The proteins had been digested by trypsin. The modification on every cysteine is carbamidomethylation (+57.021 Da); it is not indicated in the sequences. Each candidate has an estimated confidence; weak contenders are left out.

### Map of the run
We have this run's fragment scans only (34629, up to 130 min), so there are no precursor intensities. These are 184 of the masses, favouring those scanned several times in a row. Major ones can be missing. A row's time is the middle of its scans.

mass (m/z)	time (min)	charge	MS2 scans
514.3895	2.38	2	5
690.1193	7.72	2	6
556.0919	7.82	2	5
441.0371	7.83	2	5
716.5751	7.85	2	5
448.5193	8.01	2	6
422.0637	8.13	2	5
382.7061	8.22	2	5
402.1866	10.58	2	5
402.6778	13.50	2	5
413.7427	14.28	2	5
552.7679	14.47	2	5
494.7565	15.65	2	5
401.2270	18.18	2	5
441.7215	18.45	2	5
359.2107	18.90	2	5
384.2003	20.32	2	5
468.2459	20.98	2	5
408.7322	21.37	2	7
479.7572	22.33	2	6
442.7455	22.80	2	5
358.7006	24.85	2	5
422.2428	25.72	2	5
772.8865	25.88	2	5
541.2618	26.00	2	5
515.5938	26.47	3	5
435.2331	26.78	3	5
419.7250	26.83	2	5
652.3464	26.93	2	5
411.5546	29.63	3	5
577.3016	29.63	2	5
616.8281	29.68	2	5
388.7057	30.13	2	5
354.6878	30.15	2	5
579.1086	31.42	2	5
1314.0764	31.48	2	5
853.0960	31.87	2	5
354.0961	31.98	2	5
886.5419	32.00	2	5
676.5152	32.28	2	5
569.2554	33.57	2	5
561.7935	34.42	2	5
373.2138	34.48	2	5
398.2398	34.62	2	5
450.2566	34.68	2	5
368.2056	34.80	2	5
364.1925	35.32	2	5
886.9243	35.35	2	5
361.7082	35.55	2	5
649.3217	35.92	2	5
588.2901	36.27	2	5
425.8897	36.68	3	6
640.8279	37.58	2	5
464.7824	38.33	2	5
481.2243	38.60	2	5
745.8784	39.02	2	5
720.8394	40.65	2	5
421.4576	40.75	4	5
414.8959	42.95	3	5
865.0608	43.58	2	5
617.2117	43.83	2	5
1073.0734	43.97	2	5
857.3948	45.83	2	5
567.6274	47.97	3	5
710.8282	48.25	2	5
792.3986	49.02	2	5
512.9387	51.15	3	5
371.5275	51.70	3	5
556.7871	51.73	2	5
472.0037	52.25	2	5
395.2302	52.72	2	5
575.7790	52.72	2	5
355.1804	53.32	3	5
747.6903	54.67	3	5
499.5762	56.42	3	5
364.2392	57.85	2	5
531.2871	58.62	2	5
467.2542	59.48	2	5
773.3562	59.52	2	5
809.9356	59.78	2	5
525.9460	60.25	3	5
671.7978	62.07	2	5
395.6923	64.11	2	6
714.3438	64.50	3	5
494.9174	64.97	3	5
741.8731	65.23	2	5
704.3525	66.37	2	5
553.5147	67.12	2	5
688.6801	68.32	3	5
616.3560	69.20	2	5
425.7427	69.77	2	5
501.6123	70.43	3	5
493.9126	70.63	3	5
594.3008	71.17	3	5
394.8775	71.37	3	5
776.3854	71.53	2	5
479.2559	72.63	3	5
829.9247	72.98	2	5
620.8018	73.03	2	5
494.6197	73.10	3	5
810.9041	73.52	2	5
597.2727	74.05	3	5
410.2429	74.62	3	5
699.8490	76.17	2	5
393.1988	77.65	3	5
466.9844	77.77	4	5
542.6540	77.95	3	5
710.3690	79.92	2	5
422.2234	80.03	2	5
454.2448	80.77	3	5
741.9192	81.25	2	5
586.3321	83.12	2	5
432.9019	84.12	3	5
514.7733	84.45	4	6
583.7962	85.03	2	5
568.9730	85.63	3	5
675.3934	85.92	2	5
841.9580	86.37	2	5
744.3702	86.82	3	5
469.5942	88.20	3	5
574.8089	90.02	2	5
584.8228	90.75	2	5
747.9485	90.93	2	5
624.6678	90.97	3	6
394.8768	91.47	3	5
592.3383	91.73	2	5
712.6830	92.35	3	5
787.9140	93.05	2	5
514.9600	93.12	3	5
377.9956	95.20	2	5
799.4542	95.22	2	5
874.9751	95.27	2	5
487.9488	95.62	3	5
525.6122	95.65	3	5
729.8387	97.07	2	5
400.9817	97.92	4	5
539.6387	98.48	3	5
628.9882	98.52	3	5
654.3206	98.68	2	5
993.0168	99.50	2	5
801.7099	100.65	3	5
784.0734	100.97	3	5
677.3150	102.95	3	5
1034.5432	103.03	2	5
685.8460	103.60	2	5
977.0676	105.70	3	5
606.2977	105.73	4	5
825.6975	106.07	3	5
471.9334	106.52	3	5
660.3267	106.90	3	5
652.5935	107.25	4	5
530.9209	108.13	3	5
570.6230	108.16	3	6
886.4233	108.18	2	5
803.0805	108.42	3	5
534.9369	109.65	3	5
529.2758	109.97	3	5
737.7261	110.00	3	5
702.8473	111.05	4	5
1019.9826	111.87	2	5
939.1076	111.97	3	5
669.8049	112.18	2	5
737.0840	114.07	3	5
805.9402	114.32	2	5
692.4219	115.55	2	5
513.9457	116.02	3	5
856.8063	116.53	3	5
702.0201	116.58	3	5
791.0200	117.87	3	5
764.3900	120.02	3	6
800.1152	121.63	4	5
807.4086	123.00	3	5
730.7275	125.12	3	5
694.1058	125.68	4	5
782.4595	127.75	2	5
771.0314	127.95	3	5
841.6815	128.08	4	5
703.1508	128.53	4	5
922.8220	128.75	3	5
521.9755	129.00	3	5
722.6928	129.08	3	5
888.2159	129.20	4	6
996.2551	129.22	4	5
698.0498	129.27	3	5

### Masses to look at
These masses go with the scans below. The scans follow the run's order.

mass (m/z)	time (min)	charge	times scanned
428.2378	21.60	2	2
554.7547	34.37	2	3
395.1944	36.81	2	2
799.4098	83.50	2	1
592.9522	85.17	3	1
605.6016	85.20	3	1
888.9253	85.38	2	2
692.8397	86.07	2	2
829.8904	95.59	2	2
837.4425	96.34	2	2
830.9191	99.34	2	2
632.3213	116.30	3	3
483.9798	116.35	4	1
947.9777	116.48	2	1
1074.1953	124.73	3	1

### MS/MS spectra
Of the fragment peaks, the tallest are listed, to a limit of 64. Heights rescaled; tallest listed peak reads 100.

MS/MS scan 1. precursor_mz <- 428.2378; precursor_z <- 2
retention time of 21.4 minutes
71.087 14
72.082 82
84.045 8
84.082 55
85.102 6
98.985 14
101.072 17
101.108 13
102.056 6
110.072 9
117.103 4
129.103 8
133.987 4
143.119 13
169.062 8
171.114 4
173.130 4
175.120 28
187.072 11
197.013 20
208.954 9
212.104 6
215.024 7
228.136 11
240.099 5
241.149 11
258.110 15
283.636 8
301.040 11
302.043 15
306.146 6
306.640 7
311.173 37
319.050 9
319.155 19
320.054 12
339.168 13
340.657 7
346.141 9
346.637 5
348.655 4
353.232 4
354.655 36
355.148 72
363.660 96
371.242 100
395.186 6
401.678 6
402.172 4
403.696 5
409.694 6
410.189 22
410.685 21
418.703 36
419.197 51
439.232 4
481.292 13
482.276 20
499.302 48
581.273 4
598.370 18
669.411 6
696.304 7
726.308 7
Leading candidate: EGAVQPVR
ID confidence: 99%
Peak labels: 72.082 imm(V) | 84.045 imm(E-18) | 101.072 imm(Q) | 102.056 a1 | 169.062 b2-18 | 175.120 y1 | 187.072 b2 | 228.136 int(GAV) | 240.099 b3-18 | 258.110 b3 | 339.168 b4-18 | 353.232 y3-18 | 371.242 y3 | 481.292 y4-18 | 482.276 y4-17 | 499.302 y4 | 598.370 y5 | 669.411 y6

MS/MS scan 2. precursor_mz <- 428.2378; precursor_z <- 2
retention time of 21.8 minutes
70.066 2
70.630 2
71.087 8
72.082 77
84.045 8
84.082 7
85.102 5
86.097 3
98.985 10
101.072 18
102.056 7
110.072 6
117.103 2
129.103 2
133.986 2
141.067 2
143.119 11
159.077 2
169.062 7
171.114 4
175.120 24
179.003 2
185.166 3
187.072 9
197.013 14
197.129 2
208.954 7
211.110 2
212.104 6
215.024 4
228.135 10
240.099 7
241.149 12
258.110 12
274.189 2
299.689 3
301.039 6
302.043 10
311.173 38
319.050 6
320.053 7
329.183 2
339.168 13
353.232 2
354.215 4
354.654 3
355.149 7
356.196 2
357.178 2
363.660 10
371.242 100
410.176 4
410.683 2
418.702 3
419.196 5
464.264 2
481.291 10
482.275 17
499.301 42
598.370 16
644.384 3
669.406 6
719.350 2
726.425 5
The same precursor as scan 1 and at about the same time. The peaks in common include scan 1's b2, b3, y1, y3, y4, y5 and y6.
Leading candidate: EGAVQPVR
ID confidence: 99%
Peak labels: 70.066 imm(P) | 72.082 imm(V) | 84.045 imm(E-18) | 101.072 imm(Q) | 102.056 a1 | 143.119 int(AV-28) | 159.077 a2 | 169.062 b2-18 | 171.114 int(AV) | 175.120 y1 | 187.072 b2 | 197.129 int(PV) | 228.135 int(VQ) | 240.099 b3-18 | 258.110 b3 | 274.189 y2 | 299.689 y5^2 | 329.183 a4 | 339.168 b4-18 | 353.232 y3-18 | 354.215 y3-17 | 356.196 int(GAVQ) | 357.178 b4 | 371.242 y3 | 481.291 y4-18 | 482.275 y4-17 | 499.301 y4 | 598.370 y5 | 669.406 y6 | 726.425 y7

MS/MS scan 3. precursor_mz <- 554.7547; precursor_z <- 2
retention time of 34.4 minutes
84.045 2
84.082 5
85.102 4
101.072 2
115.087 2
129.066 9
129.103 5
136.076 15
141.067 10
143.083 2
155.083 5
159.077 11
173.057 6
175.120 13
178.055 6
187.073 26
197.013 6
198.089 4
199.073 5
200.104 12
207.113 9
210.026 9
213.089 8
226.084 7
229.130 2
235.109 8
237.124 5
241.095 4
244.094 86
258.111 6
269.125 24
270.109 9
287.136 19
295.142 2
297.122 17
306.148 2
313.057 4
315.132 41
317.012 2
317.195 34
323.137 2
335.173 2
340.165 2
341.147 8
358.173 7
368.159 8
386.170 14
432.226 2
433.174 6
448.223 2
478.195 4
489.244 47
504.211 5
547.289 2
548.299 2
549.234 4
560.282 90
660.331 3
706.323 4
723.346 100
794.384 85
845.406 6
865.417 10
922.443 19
Leading candidate: ADGAAYAGDAAR
ID confidence: 99%
Peak labels: 101.072 int(GA-28) | 115.087 int(AA-28) | 129.066 int(GA) | 136.076 imm(Y) | 143.083 int(AA) | 159.077 a2 | 173.057 int(DG) | 175.120 y1 | 187.073 b2 | 200.104 int(GAA) | 207.113 int(AY-28) | 226.084 b3-18 | 229.130 y2-17 | 235.109 int(AY) | 244.094 b3 | 258.111 int(DAA) | 287.136 a4 | 297.122 b4-18 | 306.148 int(AAY) | 315.132 b4 | 317.195 y3 | 358.173 a5 | 368.159 b5-18 | 386.170 b5 | 432.226 y4 | 489.244 y5 | 549.234 b6 | 560.282 y6 | 706.323 y7-17 | 723.346 y7 | 794.384 y8 | 865.417 y9 | 922.443 y10

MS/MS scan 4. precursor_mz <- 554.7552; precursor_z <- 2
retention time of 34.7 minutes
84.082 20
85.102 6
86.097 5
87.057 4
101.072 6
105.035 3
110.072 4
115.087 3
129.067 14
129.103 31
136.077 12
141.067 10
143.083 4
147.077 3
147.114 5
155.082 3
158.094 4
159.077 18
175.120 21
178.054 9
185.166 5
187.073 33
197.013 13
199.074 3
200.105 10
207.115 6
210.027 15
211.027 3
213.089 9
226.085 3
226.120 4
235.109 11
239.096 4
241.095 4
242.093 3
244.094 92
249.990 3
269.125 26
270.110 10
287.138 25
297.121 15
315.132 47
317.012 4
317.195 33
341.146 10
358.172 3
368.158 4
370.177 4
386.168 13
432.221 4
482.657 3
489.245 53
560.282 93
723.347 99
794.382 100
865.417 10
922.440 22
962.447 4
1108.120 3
The same precursor as scan 3 and at about the same time. Recurring here: that scan's y3, y4, y5, y6, y7, y8, y9 and y10.
Leading candidate: ADGAAYAGDAAR
ID confidence: 99%
Peak labels: 101.072 int(GA-28) | 115.087 int(AA-28) | 129.067 int(GA) | 136.077 imm(Y) | 143.083 int(AA) | 158.094 y1-17 | 159.077 a2 | 175.120 y1 | 187.073 b2 | 200.105 int(GAA) | 207.115 int(AY-28) | 226.085 b3-18 | 235.109 int(AY) | 244.094 b3 | 287.138 a4 | 297.121 b4-18 | 315.132 b4 | 317.195 y3 | 358.172 a5 | 368.158 b5-18 | 386.168 b5 | 432.221 y4 | 489.245 y5 | 560.282 y6 | 723.347 y7 | 794.382 y8 | 865.417 y9 | 922.440 y10

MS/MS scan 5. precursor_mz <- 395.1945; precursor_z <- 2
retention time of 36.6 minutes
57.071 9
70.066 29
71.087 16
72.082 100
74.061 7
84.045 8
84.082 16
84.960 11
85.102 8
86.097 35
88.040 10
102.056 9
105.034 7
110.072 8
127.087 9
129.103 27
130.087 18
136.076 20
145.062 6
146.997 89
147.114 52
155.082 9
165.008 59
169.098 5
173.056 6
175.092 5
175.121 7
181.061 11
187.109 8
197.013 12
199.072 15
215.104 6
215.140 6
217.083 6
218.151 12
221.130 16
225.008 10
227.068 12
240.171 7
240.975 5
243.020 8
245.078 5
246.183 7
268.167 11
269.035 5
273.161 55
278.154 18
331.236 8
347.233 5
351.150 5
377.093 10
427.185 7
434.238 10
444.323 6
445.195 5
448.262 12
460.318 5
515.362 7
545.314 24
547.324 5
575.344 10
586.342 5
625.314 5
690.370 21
Leading candidate: EDPGIMK
ID confidence: 90%
Peak labels: 70.066 imm(P) | 84.045 imm(E-18) | 84.082 imm(K-17) | 86.097 imm(L/I) | 88.040 imm(D) | 102.056 a1 | 129.103 y1-18 | 130.087 y1-17 | 147.114 y1 | 217.083 a2 | 227.068 b2-18 | 245.078 b2 | 268.167 int(PGI) | 273.161 y5^2 | 278.154 y2 | 448.262 y4 | 545.314 y5
Probable co-eluting peptide: VDDLTVK (2+, m/z 395.22): 215.104 b2 | 246.183 y2 | 347.233 y3 | 460.318 y4 | 575.344 y5 | 690.370 y6

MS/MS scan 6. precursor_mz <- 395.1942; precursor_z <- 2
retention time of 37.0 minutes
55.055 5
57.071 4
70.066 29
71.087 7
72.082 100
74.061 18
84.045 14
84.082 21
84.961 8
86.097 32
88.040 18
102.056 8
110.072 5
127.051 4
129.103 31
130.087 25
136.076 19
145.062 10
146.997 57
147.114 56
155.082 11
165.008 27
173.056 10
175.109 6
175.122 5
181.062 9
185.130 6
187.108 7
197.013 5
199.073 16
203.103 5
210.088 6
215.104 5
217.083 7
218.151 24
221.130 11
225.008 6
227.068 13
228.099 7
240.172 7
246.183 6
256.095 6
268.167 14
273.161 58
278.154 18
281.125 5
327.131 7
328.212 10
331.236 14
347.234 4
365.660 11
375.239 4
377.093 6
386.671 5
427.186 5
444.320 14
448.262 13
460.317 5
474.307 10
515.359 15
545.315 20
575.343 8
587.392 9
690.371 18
The same precursor as scan 5 and at about the same time. Recurring here: that scan's y1, y2, y4, y5 and y5^2.
Leading candidate: EDPGIMK
ID confidence: 95%
Peak labels: 70.066 imm(P) | 84.045 imm(E-18) | 84.082 imm(K-17) | 86.097 imm(L/I) | 88.040 imm(D) | 102.056 a1 | 129.103 y1-18 | 130.087 y1-17 | 147.114 y1 | 217.083 a2 | 227.068 b2-18 | 268.167 int(PGI) | 273.161 y5^2 | 278.154 y2 | 448.262 y4 | 545.315 y5

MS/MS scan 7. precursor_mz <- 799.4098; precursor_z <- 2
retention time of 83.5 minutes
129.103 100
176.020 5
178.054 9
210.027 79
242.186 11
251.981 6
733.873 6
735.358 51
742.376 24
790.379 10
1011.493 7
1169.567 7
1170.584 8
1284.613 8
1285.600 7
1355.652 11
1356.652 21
Leading candidate: IKADGTYIPMAMGTK picked at isotope +1
ID confidence: 90%
Peak labels: 129.103 y1-18 | 242.186 b2 | 733.873 y14-17^2 | 735.358 y7 | 742.376 y14^2 | 1011.493 y9 | 1169.567 y11 | 1284.613 y12 | 1355.652 y13 | 1356.652 y13+i

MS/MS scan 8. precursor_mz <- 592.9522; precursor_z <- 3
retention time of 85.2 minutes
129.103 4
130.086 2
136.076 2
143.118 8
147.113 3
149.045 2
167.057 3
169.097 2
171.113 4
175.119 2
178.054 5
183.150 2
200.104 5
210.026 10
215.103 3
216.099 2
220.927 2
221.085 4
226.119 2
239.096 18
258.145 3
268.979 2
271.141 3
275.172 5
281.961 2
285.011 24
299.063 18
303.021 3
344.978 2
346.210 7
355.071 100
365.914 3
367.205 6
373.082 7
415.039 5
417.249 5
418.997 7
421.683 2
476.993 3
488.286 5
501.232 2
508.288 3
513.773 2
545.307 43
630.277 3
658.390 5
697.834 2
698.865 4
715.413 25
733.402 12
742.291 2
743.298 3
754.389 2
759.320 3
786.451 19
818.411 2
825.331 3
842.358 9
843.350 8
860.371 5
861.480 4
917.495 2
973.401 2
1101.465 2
Leading candidate: VDNTAEETMAGIGAAAQK
ID confidence: 99%
Peak labels: 129.103 y1-18 | 130.086 y1-17 | 147.113 y1 | 200.104 int(GAA) | 215.103 b2 | 258.145 y2-17 | 271.141 int(AAQ) | 275.172 y2 | 346.210 y3 | 417.249 y4 | 488.286 y5 | 501.232 b5 | 545.307 y6 | 630.277 b6 | 658.390 y7 | 715.413 y8 | 742.291 b7-17 | 759.320 b7 | 786.451 y9 | 842.358 b8-18 | 843.350 b8-17 | 860.371 b8 | 917.495 y10 | 973.401 b9-18 | 1101.465 b11-18

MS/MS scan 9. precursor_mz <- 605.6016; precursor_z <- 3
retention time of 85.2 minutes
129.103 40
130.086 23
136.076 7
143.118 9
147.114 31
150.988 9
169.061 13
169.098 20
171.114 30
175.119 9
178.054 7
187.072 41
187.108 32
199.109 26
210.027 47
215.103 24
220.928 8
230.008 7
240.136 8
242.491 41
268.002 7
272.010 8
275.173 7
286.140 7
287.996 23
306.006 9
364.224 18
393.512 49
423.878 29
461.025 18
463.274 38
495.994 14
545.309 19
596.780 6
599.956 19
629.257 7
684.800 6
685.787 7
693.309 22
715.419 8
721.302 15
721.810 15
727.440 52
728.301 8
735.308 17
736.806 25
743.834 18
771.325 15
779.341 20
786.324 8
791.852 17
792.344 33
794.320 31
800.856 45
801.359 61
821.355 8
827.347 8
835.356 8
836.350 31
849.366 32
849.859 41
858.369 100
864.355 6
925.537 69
Leading candidate: VDNTAEETMAGIGAAAQK plus a calcium ion in place of two protons (+37.947 Da), site not determined
ID confidence: 40%
Other possibilities: other, 60%
Peak labels: 129.103 y1-18 | 130.086 y1-17 | 147.114 y1 | 187.108 a2 | 215.103 b2 | 275.173 y2 | 545.309 y6 | 684.800 y14-17^2 | 693.309 y14^2 | 715.419 y8 | 743.834 y15^2 | 791.852 y16-18^2 | 792.344 y16-17^2 | 800.856 y16^2 | 801.359 y16^2+i | 849.366 y17-18^2 | 849.859 y17-17^2 | 858.369 y17^2

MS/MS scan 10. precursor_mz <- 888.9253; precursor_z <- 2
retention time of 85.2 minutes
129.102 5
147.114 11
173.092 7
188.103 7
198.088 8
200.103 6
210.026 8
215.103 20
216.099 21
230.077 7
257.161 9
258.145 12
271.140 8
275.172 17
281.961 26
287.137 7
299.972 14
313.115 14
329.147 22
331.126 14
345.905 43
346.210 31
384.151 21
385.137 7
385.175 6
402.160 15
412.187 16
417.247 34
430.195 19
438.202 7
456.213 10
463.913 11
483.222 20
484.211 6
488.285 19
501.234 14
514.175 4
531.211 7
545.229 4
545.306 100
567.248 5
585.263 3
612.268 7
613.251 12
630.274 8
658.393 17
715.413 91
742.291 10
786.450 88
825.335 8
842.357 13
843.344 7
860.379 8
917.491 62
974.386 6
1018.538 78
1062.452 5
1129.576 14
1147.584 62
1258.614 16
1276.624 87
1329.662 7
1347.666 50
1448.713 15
The same neutral mass as scan 8, at another charge and at about the same time. The peaks in common include that scan's y3, y4, y5, y6, y7, y8, y9 and y10.
Leading candidate: VDNTAEETMAGIGAAAQK
ID confidence: 99%
Peak labels: 129.102 y1-18 | 147.114 y1 | 173.092 int(TA) | 188.103 int(NT-28) | 198.088 int(NT-18) | 200.103 int(AQ) | 215.103 b2 | 216.099 int(NT) | 230.077 int(DN) | 257.161 y2-18 | 258.145 y2-17 | 271.140 int(AAQ) | 275.172 y2 | 287.137 int(NTA) | 313.115 int(DNT-18) | 329.147 b3 | 331.126 int(DNT) | 346.210 y3 | 412.187 b4-18 | 417.247 y4 | 430.195 b4 | 483.222 b5-18 | 484.211 b5-17 | 488.285 y5 | 501.234 b5 | 545.306 y6 | 612.268 b6-18 | 613.251 b6-17 | 630.274 b6 | 658.393 y7 | 715.413 y8 | 742.291 b7-17 | 786.450 y9 | 842.357 b8-18 | 843.344 b8-17 | 917.491 y10 | 974.386 b9-17 | 1018.538 y11 | 1062.452 b10 | 1129.576 y12-18 | 1147.584 y12 | 1258.614 y13-18 | 1276.624 y13 | 1329.662 y14-18 | 1347.666 y14 | 1448.713 y15

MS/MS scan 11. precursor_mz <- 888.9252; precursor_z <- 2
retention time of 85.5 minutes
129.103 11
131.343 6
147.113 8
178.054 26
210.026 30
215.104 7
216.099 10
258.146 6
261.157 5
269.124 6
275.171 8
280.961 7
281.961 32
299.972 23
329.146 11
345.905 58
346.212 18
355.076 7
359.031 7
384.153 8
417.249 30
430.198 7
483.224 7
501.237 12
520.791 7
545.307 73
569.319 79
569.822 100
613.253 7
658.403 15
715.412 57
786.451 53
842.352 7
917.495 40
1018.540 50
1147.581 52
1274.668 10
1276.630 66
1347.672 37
Same precursor as scan 10 and at about the same time. The peaks in common include scan 10's y7, y8, y9, y10, y11, y12, y13 and y14.
Leading candidate: VDNTAEETMAGIGAAAQK
ID confidence: 99%
Peak labels: 129.103 y1-18 | 147.113 y1 | 215.104 b2 | 216.099 int(NT) | 258.146 y2-17 | 275.171 y2 | 329.146 b3 | 346.212 y3 | 417.249 y4 | 430.198 b4 | 483.224 b5-18 | 501.237 b5 | 545.307 y6 | 613.253 b6-17 | 658.403 y7 | 715.412 y8 | 786.451 y9 | 842.352 b8-18 | 917.495 y10 | 1018.540 y11 | 1147.581 y12 | 1276.630 y13 | 1347.672 y14

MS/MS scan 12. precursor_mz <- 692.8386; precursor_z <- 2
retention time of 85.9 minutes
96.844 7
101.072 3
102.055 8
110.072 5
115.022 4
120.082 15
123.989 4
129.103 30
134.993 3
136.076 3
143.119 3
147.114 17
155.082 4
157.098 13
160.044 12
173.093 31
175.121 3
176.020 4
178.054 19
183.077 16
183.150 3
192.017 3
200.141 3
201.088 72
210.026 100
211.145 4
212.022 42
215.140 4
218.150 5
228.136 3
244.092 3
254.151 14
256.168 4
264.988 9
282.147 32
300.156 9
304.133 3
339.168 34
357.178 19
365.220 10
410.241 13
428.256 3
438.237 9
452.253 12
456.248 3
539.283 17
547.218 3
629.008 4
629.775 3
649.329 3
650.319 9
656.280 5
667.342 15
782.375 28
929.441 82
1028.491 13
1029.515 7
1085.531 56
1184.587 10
Leading candidate: EAVGVFDQSSFAK
ID confidence: 99%
Peak labels: 101.072 imm(Q) | 102.055 a1 | 120.082 imm(F) | 129.103 y1-18 | 147.114 y1 | 157.098 int(VG) | 173.093 a2 | 183.077 b2-18 | 200.141 y2-18 | 201.088 b2 | 218.150 y2 | 228.136 int(AVG) | 244.092 int(DQ) | 256.168 int(VGV) | 282.147 b3-18 | 300.156 b3 | 339.168 b4-18 | 357.178 b4 | 365.220 y3 | 438.237 b5-18 | 452.253 y4 | 456.248 b5 | 539.283 y5 | 649.329 y6-18 | 650.319 y6-17 | 667.342 y6 | 782.375 y7 | 929.441 y8 | 1085.531 y10 | 1184.587 y11

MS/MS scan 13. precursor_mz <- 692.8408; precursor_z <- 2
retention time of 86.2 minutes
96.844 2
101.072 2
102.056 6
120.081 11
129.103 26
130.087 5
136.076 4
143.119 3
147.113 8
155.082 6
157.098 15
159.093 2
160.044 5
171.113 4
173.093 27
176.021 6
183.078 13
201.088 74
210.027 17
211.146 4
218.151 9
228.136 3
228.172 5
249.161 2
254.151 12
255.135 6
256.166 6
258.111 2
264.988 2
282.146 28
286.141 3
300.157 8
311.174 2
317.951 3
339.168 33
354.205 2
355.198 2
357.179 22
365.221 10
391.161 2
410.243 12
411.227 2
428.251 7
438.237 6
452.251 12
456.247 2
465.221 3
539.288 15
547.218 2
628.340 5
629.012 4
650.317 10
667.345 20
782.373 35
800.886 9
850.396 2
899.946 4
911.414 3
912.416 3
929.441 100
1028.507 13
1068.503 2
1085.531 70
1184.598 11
The same precursor as scan 12 and at about the same time. Shared peaks include scan 12's y3, y4, y5, y6, y7, y8, y10 and y11.
Leading candidate: EAVGVFDQSSFAK
ID confidence: 99%
Peak labels: 101.072 imm(Q) | 102.056 a1 | 120.081 imm(F) | 129.103 y1-18 | 130.087 y1-17 | 143.119 int(AV-28) | 147.113 y1 | 157.098 int(VG) | 171.113 int(AV) | 173.093 a2 | 183.078 b2-18 | 201.088 b2 | 218.151 y2 | 228.136 int(AVG) | 256.166 int(VGV) | 282.146 b3-18 | 300.157 b3 | 339.168 b4-18 | 357.179 b4 | 365.221 y3 | 391.161 int(FDQ) | 428.251 a5 | 438.237 b5-18 | 452.251 y4 | 456.247 b5 | 465.221 y8^2 | 539.288 y5 | 650.317 y6-17 | 667.345 y6 | 782.373 y7 | 912.416 y8-17 | 929.441 y8 | 1028.507 y9 | 1068.503 y10-17 | 1085.531 y10 | 1184.598 y11

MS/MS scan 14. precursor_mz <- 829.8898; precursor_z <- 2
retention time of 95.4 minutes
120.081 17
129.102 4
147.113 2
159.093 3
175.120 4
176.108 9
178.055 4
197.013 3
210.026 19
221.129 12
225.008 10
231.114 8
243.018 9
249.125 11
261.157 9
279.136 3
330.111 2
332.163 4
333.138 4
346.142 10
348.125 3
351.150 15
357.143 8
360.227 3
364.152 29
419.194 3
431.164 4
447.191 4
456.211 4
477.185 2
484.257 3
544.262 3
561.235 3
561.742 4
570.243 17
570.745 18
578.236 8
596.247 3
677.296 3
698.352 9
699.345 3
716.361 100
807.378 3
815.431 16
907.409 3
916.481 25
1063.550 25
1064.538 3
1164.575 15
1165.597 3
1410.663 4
Leading candidate: FTDMTFTVPSGDVNK
ID confidence: 99%
Peak labels: 120.081 imm(F) | 129.102 y1-18 | 147.113 y1 | 221.129 a2 | 231.114 b2-18 | 249.125 b2 | 261.157 y2 | 330.111 int(TDM-18) | 346.142 b3-18 | 348.125 int(TDM) | 357.143 int(PSGD) | 360.227 y3 | 364.152 b3 | 456.211 int(PSGDV) | 477.185 b4-18 | 578.236 b5-18 | 596.247 b5 | 698.352 y7-18 | 716.361 y7 | 815.431 y8 | 916.481 y9 | 1063.550 y10 | 1410.663 y13

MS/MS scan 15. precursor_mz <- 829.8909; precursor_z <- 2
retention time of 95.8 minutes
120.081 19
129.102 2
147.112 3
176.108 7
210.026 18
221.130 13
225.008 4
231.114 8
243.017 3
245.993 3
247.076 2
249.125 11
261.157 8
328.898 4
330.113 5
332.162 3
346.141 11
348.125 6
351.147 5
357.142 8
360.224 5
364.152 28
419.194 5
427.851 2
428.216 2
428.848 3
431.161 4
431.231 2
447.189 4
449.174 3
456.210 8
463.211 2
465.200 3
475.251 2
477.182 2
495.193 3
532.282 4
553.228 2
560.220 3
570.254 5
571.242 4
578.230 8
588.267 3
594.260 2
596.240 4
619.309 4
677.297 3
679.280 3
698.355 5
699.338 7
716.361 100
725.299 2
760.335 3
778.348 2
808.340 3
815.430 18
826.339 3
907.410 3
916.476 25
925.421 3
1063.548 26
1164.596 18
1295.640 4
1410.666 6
The same precursor as scan 14 and at about the same time. Shared peaks include scan 14's y1, y2, y3, y7, y8, y9, y10 and y13.
Leading candidate: FTDMTFTVPSGDVNK
ID confidence: 99%
Peak labels: 120.081 imm(F) | 129.102 y1-18 | 147.112 y1 | 221.130 a2 | 231.114 b2-18 | 247.076 int(DM) | 249.125 b2 | 261.157 y2 | 330.113 int(TDM-18) | 346.141 b3-18 | 348.125 int(TDM) | 357.142 int(PSGD) | 360.224 y3 | 364.152 b3 | 449.174 int(TDMT) | 456.210 int(PSGDV) | 475.251 y4 | 477.182 b4-18 | 495.193 b4 | 570.254 int(PSGDVN) | 578.230 b5-18 | 596.240 b5 | 619.309 y6 | 698.355 y7-18 | 699.338 y7-17 | 716.361 y7 | 725.299 b6-18 | 815.430 y8 | 916.476 y9 | 925.421 b8-18 | 1063.548 y10 | 1164.596 y11 | 1295.640 y12 | 1410.666 y13

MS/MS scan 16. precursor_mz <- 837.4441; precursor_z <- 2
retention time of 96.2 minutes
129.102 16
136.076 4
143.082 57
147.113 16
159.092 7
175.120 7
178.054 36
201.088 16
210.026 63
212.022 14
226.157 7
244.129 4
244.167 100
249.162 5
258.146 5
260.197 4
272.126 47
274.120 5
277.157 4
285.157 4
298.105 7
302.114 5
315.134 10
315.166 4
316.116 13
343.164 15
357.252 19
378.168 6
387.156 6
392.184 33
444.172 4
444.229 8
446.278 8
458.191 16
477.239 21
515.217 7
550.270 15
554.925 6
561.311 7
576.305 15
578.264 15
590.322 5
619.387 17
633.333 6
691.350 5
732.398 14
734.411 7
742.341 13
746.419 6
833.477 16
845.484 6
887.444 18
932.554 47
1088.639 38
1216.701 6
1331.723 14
Leading candidate: AAEADQGVVVDYVIPK
ID confidence: 99%
Peak labels: 129.102 y1-18 | 136.076 imm(Y) | 143.082 b2 | 147.113 y1 | 201.088 int(AE) | 226.157 y2-18 | 244.129 a3 | 244.167 y2 | 272.126 b3 | 285.157 int(QGV) | 298.105 int(EAD-18) | 315.134 int(ADQ) | 315.166 a4 | 316.116 int(EAD) | 343.164 b4 | 357.252 y3 | 378.168 int(VDY) | 387.156 int(AEAD) | 444.172 int(EADQ) | 458.191 b5 | 477.239 int(VVDY) | 619.387 y5 | 734.411 y6 | 742.341 b8 | 833.477 y7 | 932.554 y8 | 1088.639 y10 | 1216.701 y11 | 1331.723 y12

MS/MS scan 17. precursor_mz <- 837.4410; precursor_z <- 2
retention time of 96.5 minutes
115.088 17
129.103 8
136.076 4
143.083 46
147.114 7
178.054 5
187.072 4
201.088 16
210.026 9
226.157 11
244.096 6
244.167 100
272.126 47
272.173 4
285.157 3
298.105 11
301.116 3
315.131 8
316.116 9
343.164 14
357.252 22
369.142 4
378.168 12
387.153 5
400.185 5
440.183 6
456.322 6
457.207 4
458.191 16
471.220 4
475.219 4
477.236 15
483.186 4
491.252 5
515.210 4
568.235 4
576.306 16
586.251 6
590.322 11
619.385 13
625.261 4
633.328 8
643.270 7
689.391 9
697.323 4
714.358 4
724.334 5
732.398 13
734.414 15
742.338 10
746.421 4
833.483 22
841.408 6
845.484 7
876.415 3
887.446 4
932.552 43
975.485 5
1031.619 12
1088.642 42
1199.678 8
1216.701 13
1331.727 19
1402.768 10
The same precursor as scan 16 and at about the same time. Recurring here: that scan's y3, y5, y6, y7, y8, y10, y11 and y12.
Leading candidate: AAEADQGVVVDYVIPK
ID confidence: 99%
Peak labels: 115.088 a2 | 129.103 y1-18 | 136.076 imm(Y) | 143.083 b2 | 147.114 y1 | 187.072 int(AD) | 201.088 int(AE) | 226.157 y2-18 | 244.096 int(DQ) | 244.167 y2 | 272.126 b3 | 285.157 int(QGV) | 298.105 int(EAD-18) | 301.116 int(DQG) | 315.131 int(ADQ) | 316.116 int(EAD) | 343.164 b4 | 357.252 y3 | 378.168 int(VDY) | 387.153 int(AEAD) | 400.185 int(DQGV) | 440.183 b5-18 | 456.322 y4 | 458.191 b5 | 477.236 int(VVDY) | 491.252 int(DYVI) | 568.235 b6-18 | 586.251 b6 | 619.385 y5 | 625.261 b7-18 | 643.270 b7 | 724.334 b8-18 | 734.414 y6 | 742.338 b8 | 833.483 y7 | 841.408 b9 | 932.552 y8 | 1031.619 y9 | 1088.642 y10 | 1199.678 y11-17 | 1216.701 y11 | 1331.727 y12 | 1402.768 y13

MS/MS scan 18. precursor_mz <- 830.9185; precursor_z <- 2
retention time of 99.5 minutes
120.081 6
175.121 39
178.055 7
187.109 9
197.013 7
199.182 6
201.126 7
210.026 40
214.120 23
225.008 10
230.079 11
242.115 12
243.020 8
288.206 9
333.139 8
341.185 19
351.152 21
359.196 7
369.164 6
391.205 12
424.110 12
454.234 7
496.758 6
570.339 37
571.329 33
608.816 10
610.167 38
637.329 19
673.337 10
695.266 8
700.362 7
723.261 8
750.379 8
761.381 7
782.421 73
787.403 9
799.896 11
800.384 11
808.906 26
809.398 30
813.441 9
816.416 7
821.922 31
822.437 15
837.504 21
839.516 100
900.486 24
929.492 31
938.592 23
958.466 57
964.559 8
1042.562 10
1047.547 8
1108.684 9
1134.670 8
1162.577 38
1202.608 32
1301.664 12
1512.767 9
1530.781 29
Leading candidate: AVDNVDFSIEPGEIR
ID confidence: 45%
Other possibilities: AVDNVDFSLEPGEIR, 45%
Mass alone cannot separate the I and L versions.
Peak labels (best match): 120.081 imm(F) | 175.121 y1 | 288.206 y2 | 571.329 y5 | 700.362 y6 | 813.441 y7 | 821.922 parent-18^2 | 900.486 y8 | 1047.547 y9 | 1162.577 y10

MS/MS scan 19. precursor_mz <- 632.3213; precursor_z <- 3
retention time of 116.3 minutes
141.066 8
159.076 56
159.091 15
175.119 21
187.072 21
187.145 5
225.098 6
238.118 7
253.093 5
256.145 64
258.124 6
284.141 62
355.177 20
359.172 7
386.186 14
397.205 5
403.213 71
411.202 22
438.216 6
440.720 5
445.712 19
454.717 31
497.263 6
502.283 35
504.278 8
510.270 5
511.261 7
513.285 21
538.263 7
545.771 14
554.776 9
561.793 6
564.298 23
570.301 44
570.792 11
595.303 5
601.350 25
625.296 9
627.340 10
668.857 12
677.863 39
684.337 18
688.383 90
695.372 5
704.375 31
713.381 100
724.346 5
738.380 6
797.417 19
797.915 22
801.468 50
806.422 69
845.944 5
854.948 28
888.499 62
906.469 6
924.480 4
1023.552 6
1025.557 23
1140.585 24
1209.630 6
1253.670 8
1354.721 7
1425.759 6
Leading candidate: DAPWATIDHSLSVVPMR
ID confidence: 99%
Peak labels: 159.076 a2 | 159.091 imm(W) | 175.119 y1 | 187.072 b2 | 225.098 int(HS) | 253.093 int(DH) | 256.145 int(PW-28) | 258.124 int(WA) | 284.141 int(PW) | 355.177 int(APW) | 359.172 int(WAT) | 386.186 y3-17 | 403.213 y3 | 502.283 y4 | 504.278 y9-18^2 | 513.285 y9^2 | 561.793 y10-18^2 | 570.301 y15^3 | 570.792 y10^2 | 601.350 y5 | 627.340 y11^2 | 668.857 y12-18^2 | 677.863 y12^2 | 684.337 int(PWATID) | 688.383 y6 | 704.375 y13-18^2 | 713.381 y13^2 | 797.417 y14-18^2 | 797.915 y14-17^2 | 801.468 y7 | 806.422 y14^2 | 845.944 y15-18^2 | 854.948 y15^2 | 888.499 y8 | 1025.557 y9 | 1140.585 y10 | 1253.670 y11 | 1354.721 y12 | 1425.759 y13

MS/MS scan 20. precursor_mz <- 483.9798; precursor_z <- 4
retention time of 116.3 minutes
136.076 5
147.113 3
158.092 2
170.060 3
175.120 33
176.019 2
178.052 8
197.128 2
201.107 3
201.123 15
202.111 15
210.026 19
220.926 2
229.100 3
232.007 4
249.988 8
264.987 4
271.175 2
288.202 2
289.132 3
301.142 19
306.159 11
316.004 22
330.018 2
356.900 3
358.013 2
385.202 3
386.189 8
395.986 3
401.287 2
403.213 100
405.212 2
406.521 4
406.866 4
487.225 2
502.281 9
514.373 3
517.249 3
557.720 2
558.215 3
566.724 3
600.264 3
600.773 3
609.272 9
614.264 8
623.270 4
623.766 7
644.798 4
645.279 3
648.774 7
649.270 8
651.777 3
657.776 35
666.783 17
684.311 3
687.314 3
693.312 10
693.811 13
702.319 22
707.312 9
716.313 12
Leading candidate: DAPWATIDHSLSVVPMR plus a calcium ion in place of two protons (+37.947 Da), site not determined
ID confidence: 40%
Other possibilities: other, 60%
Peak labels: 158.092 y1-17 | 175.120 y1 | 197.128 int(VP) | 201.107 int(PM-28) | 201.123 int(SL) | 202.111 y3^2 | 229.100 int(PM) | 289.132 y2-17 | 306.159 y2 | 385.202 y3-18 | 386.189 y3-17 | 403.213 y3 | 502.281 y4 | 557.720 b10-18^2 | 566.724 b10^2 | 614.264 b11-18^2 | 623.270 b11^2 | 657.776 b12-18^2 | 666.783 b12^2 | 707.312 b13-18^2 | 716.313 b13^2

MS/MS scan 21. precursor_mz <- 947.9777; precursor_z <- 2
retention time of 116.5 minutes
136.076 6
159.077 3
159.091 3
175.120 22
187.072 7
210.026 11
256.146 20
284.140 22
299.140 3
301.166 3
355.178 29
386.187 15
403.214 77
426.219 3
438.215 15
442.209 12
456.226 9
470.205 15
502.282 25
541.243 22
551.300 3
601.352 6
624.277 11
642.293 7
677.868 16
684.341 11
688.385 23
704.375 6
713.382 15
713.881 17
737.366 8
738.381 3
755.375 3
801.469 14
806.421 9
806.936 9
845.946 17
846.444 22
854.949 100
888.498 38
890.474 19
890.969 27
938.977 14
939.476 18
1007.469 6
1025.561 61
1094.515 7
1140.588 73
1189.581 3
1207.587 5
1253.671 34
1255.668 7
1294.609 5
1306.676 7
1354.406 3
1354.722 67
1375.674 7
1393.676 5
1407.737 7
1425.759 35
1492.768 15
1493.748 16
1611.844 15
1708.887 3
The same neutral mass as scan 19, in a different charge state and at about the same time. Shared peaks include scan 19's y10, y11, y12, y12^2, y13, y13^2, y14^2 and y15^2.
Leading candidate: DAPWATIDHSLSVVPMR
ID confidence: 99%
Peak labels: 159.077 a2 | 159.091 imm(W) | 175.120 y1 | 187.072 b2 | 256.146 int(PW-28) | 284.140 int(PW) | 355.178 int(APW) | 386.187 y3-17 | 403.214 y3 | 426.219 int(APWA) | 442.209 a4 | 456.226 int(PWAT) | 470.205 b4 | 502.282 y4 | 541.243 b5 | 601.352 y5 | 624.277 b6-18 | 642.293 b6 | 677.868 y12^2 | 684.341 int(PWATID) | 688.385 y6 | 704.375 y13-18^2 | 713.382 y13^2 | 713.881 y13^2+i | 737.366 b7-18 | 755.375 b7 | 801.469 y7 | 806.421 y14^2 | 845.946 y15-18^2 | 846.444 y15-17^2 | 854.949 y15^2 | 888.498 y8 | 890.474 y16^2 | 890.969 y16^2+i | 938.977 parent-18^2 | 939.476 parent-17^2 | 1007.469 b9 | 1025.561 y9 | 1140.588 y10 | 1189.581 b11-18 | 1207.587 b11 | 1253.671 y11 | 1294.609 b12 | 1354.722 y12 | 1375.674 b13-18 | 1393.676 b13 | 1407.737 y13-18 | 1425.759 y13 | 1611.844 y14 | 1708.887 y15

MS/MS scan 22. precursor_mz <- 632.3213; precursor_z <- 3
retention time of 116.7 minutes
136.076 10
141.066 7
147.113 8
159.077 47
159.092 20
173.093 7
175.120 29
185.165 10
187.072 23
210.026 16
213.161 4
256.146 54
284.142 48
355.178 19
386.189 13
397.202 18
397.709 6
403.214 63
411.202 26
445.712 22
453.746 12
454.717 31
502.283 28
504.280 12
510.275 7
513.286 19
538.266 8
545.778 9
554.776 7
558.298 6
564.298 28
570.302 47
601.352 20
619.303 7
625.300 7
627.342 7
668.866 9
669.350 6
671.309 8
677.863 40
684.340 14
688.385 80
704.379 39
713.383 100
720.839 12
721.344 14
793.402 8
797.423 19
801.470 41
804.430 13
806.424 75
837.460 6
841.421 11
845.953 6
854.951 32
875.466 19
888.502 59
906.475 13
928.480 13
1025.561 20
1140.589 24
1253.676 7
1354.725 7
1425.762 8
Same precursor as scan 19 and at about the same time. The peaks in common include that scan's y11^2, y12, y12^2, y13, y13^2, y14^2, y15^2 and y15^3.
Leading candidate: DAPWATIDHSLSVVPMR
ID confidence: 99%
Peak labels: 159.077 a2 | 159.092 imm(W) | 173.093 int(AT) | 175.120 y1 | 187.072 b2 | 256.146 int(PW-28) | 284.142 int(PW) | 355.178 int(APW) | 386.189 y3-17 | 403.214 y3 | 502.283 y4 | 504.280 y9-18^2 | 513.286 y9^2 | 570.302 y15^3 | 601.352 y5 | 627.342 y11^2 | 668.866 y12-18^2 | 669.350 y12-17^2 | 677.863 y12^2 | 684.340 int(PWATID) | 688.385 y6 | 704.379 y13-18^2 | 713.383 y13^2 | 797.423 y14-18^2 | 801.470 y7 | 806.424 y14^2 | 845.953 y15-18^2 | 854.951 y15^2 | 888.502 y8 | 1025.561 y9 | 1140.589 y10 | 1253.676 y11 | 1354.725 y12 | 1425.762 y13

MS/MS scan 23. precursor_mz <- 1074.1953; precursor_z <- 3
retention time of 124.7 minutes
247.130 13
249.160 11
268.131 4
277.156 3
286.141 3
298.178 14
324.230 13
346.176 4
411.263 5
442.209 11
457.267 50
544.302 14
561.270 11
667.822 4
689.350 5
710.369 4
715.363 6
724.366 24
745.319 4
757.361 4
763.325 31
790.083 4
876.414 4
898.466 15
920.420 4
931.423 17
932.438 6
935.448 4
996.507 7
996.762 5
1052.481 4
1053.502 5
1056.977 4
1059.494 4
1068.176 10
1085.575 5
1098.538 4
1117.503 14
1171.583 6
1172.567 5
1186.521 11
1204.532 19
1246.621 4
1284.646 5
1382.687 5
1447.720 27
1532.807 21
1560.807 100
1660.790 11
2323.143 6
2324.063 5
Leading candidate: LYSVDLTGRNEQAIPTSGFASDPAWSPLLD
ID confidence: 90%
Peak labels: 247.130 y2 | 249.160 a2 | 268.131 int(PTS-18) | 277.156 b2 | 286.141 int(PTS) | 298.178 int(SPL) | 324.230 int(PLL) | 346.176 b3-18 | 411.263 int(SPLL) | 442.209 int(PAWS) | 457.267 y4 | 544.302 y5 | 561.270 int(PTSGFA) | 715.363 b13-18^2 | 724.366 b13^2 | 898.466 y8 | 1171.583 y11 | 1382.687 b26^2 | 1447.720 b13 | 1532.807 a14 | 1560.807 b14 | 1660.790 y16 | 2323.143 b22

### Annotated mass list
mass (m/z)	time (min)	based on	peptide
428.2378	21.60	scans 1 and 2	EGAVQPVR
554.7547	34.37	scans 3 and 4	ADGAAYAGDAAR
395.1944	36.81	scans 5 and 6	EDPGIMK
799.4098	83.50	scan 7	IKADGTYIPMAMGTK picked at isotope +1
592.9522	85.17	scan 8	VDNTAEETMAGIGAAAQK
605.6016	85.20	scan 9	VDNTAEETMAGIGAAAQK plus a calcium ion in place of two protons (+37.947 Da), site not determined (only a guess)
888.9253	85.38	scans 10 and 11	VDNTAEETMAGIGAAAQK
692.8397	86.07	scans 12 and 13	EAVGVFDQSSFAK
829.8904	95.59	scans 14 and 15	FTDMTFTVPSGDVNK
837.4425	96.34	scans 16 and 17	AAEADQGVVVDYVIPK
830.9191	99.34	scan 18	AVDNVDFSIEPGEIR (I or L uncertain)
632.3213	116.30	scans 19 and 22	DAPWATIDHSLSVVPMR
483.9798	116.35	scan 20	DAPWATIDHSLSVVPMR plus a calcium ion in place of two protons (+37.947 Da), site not determined (only a guess)
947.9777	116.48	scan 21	DAPWATIDHSLSVVPMR
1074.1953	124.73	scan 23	LYSVDLTGRNEQAIPTSGFASDPAWSPLLD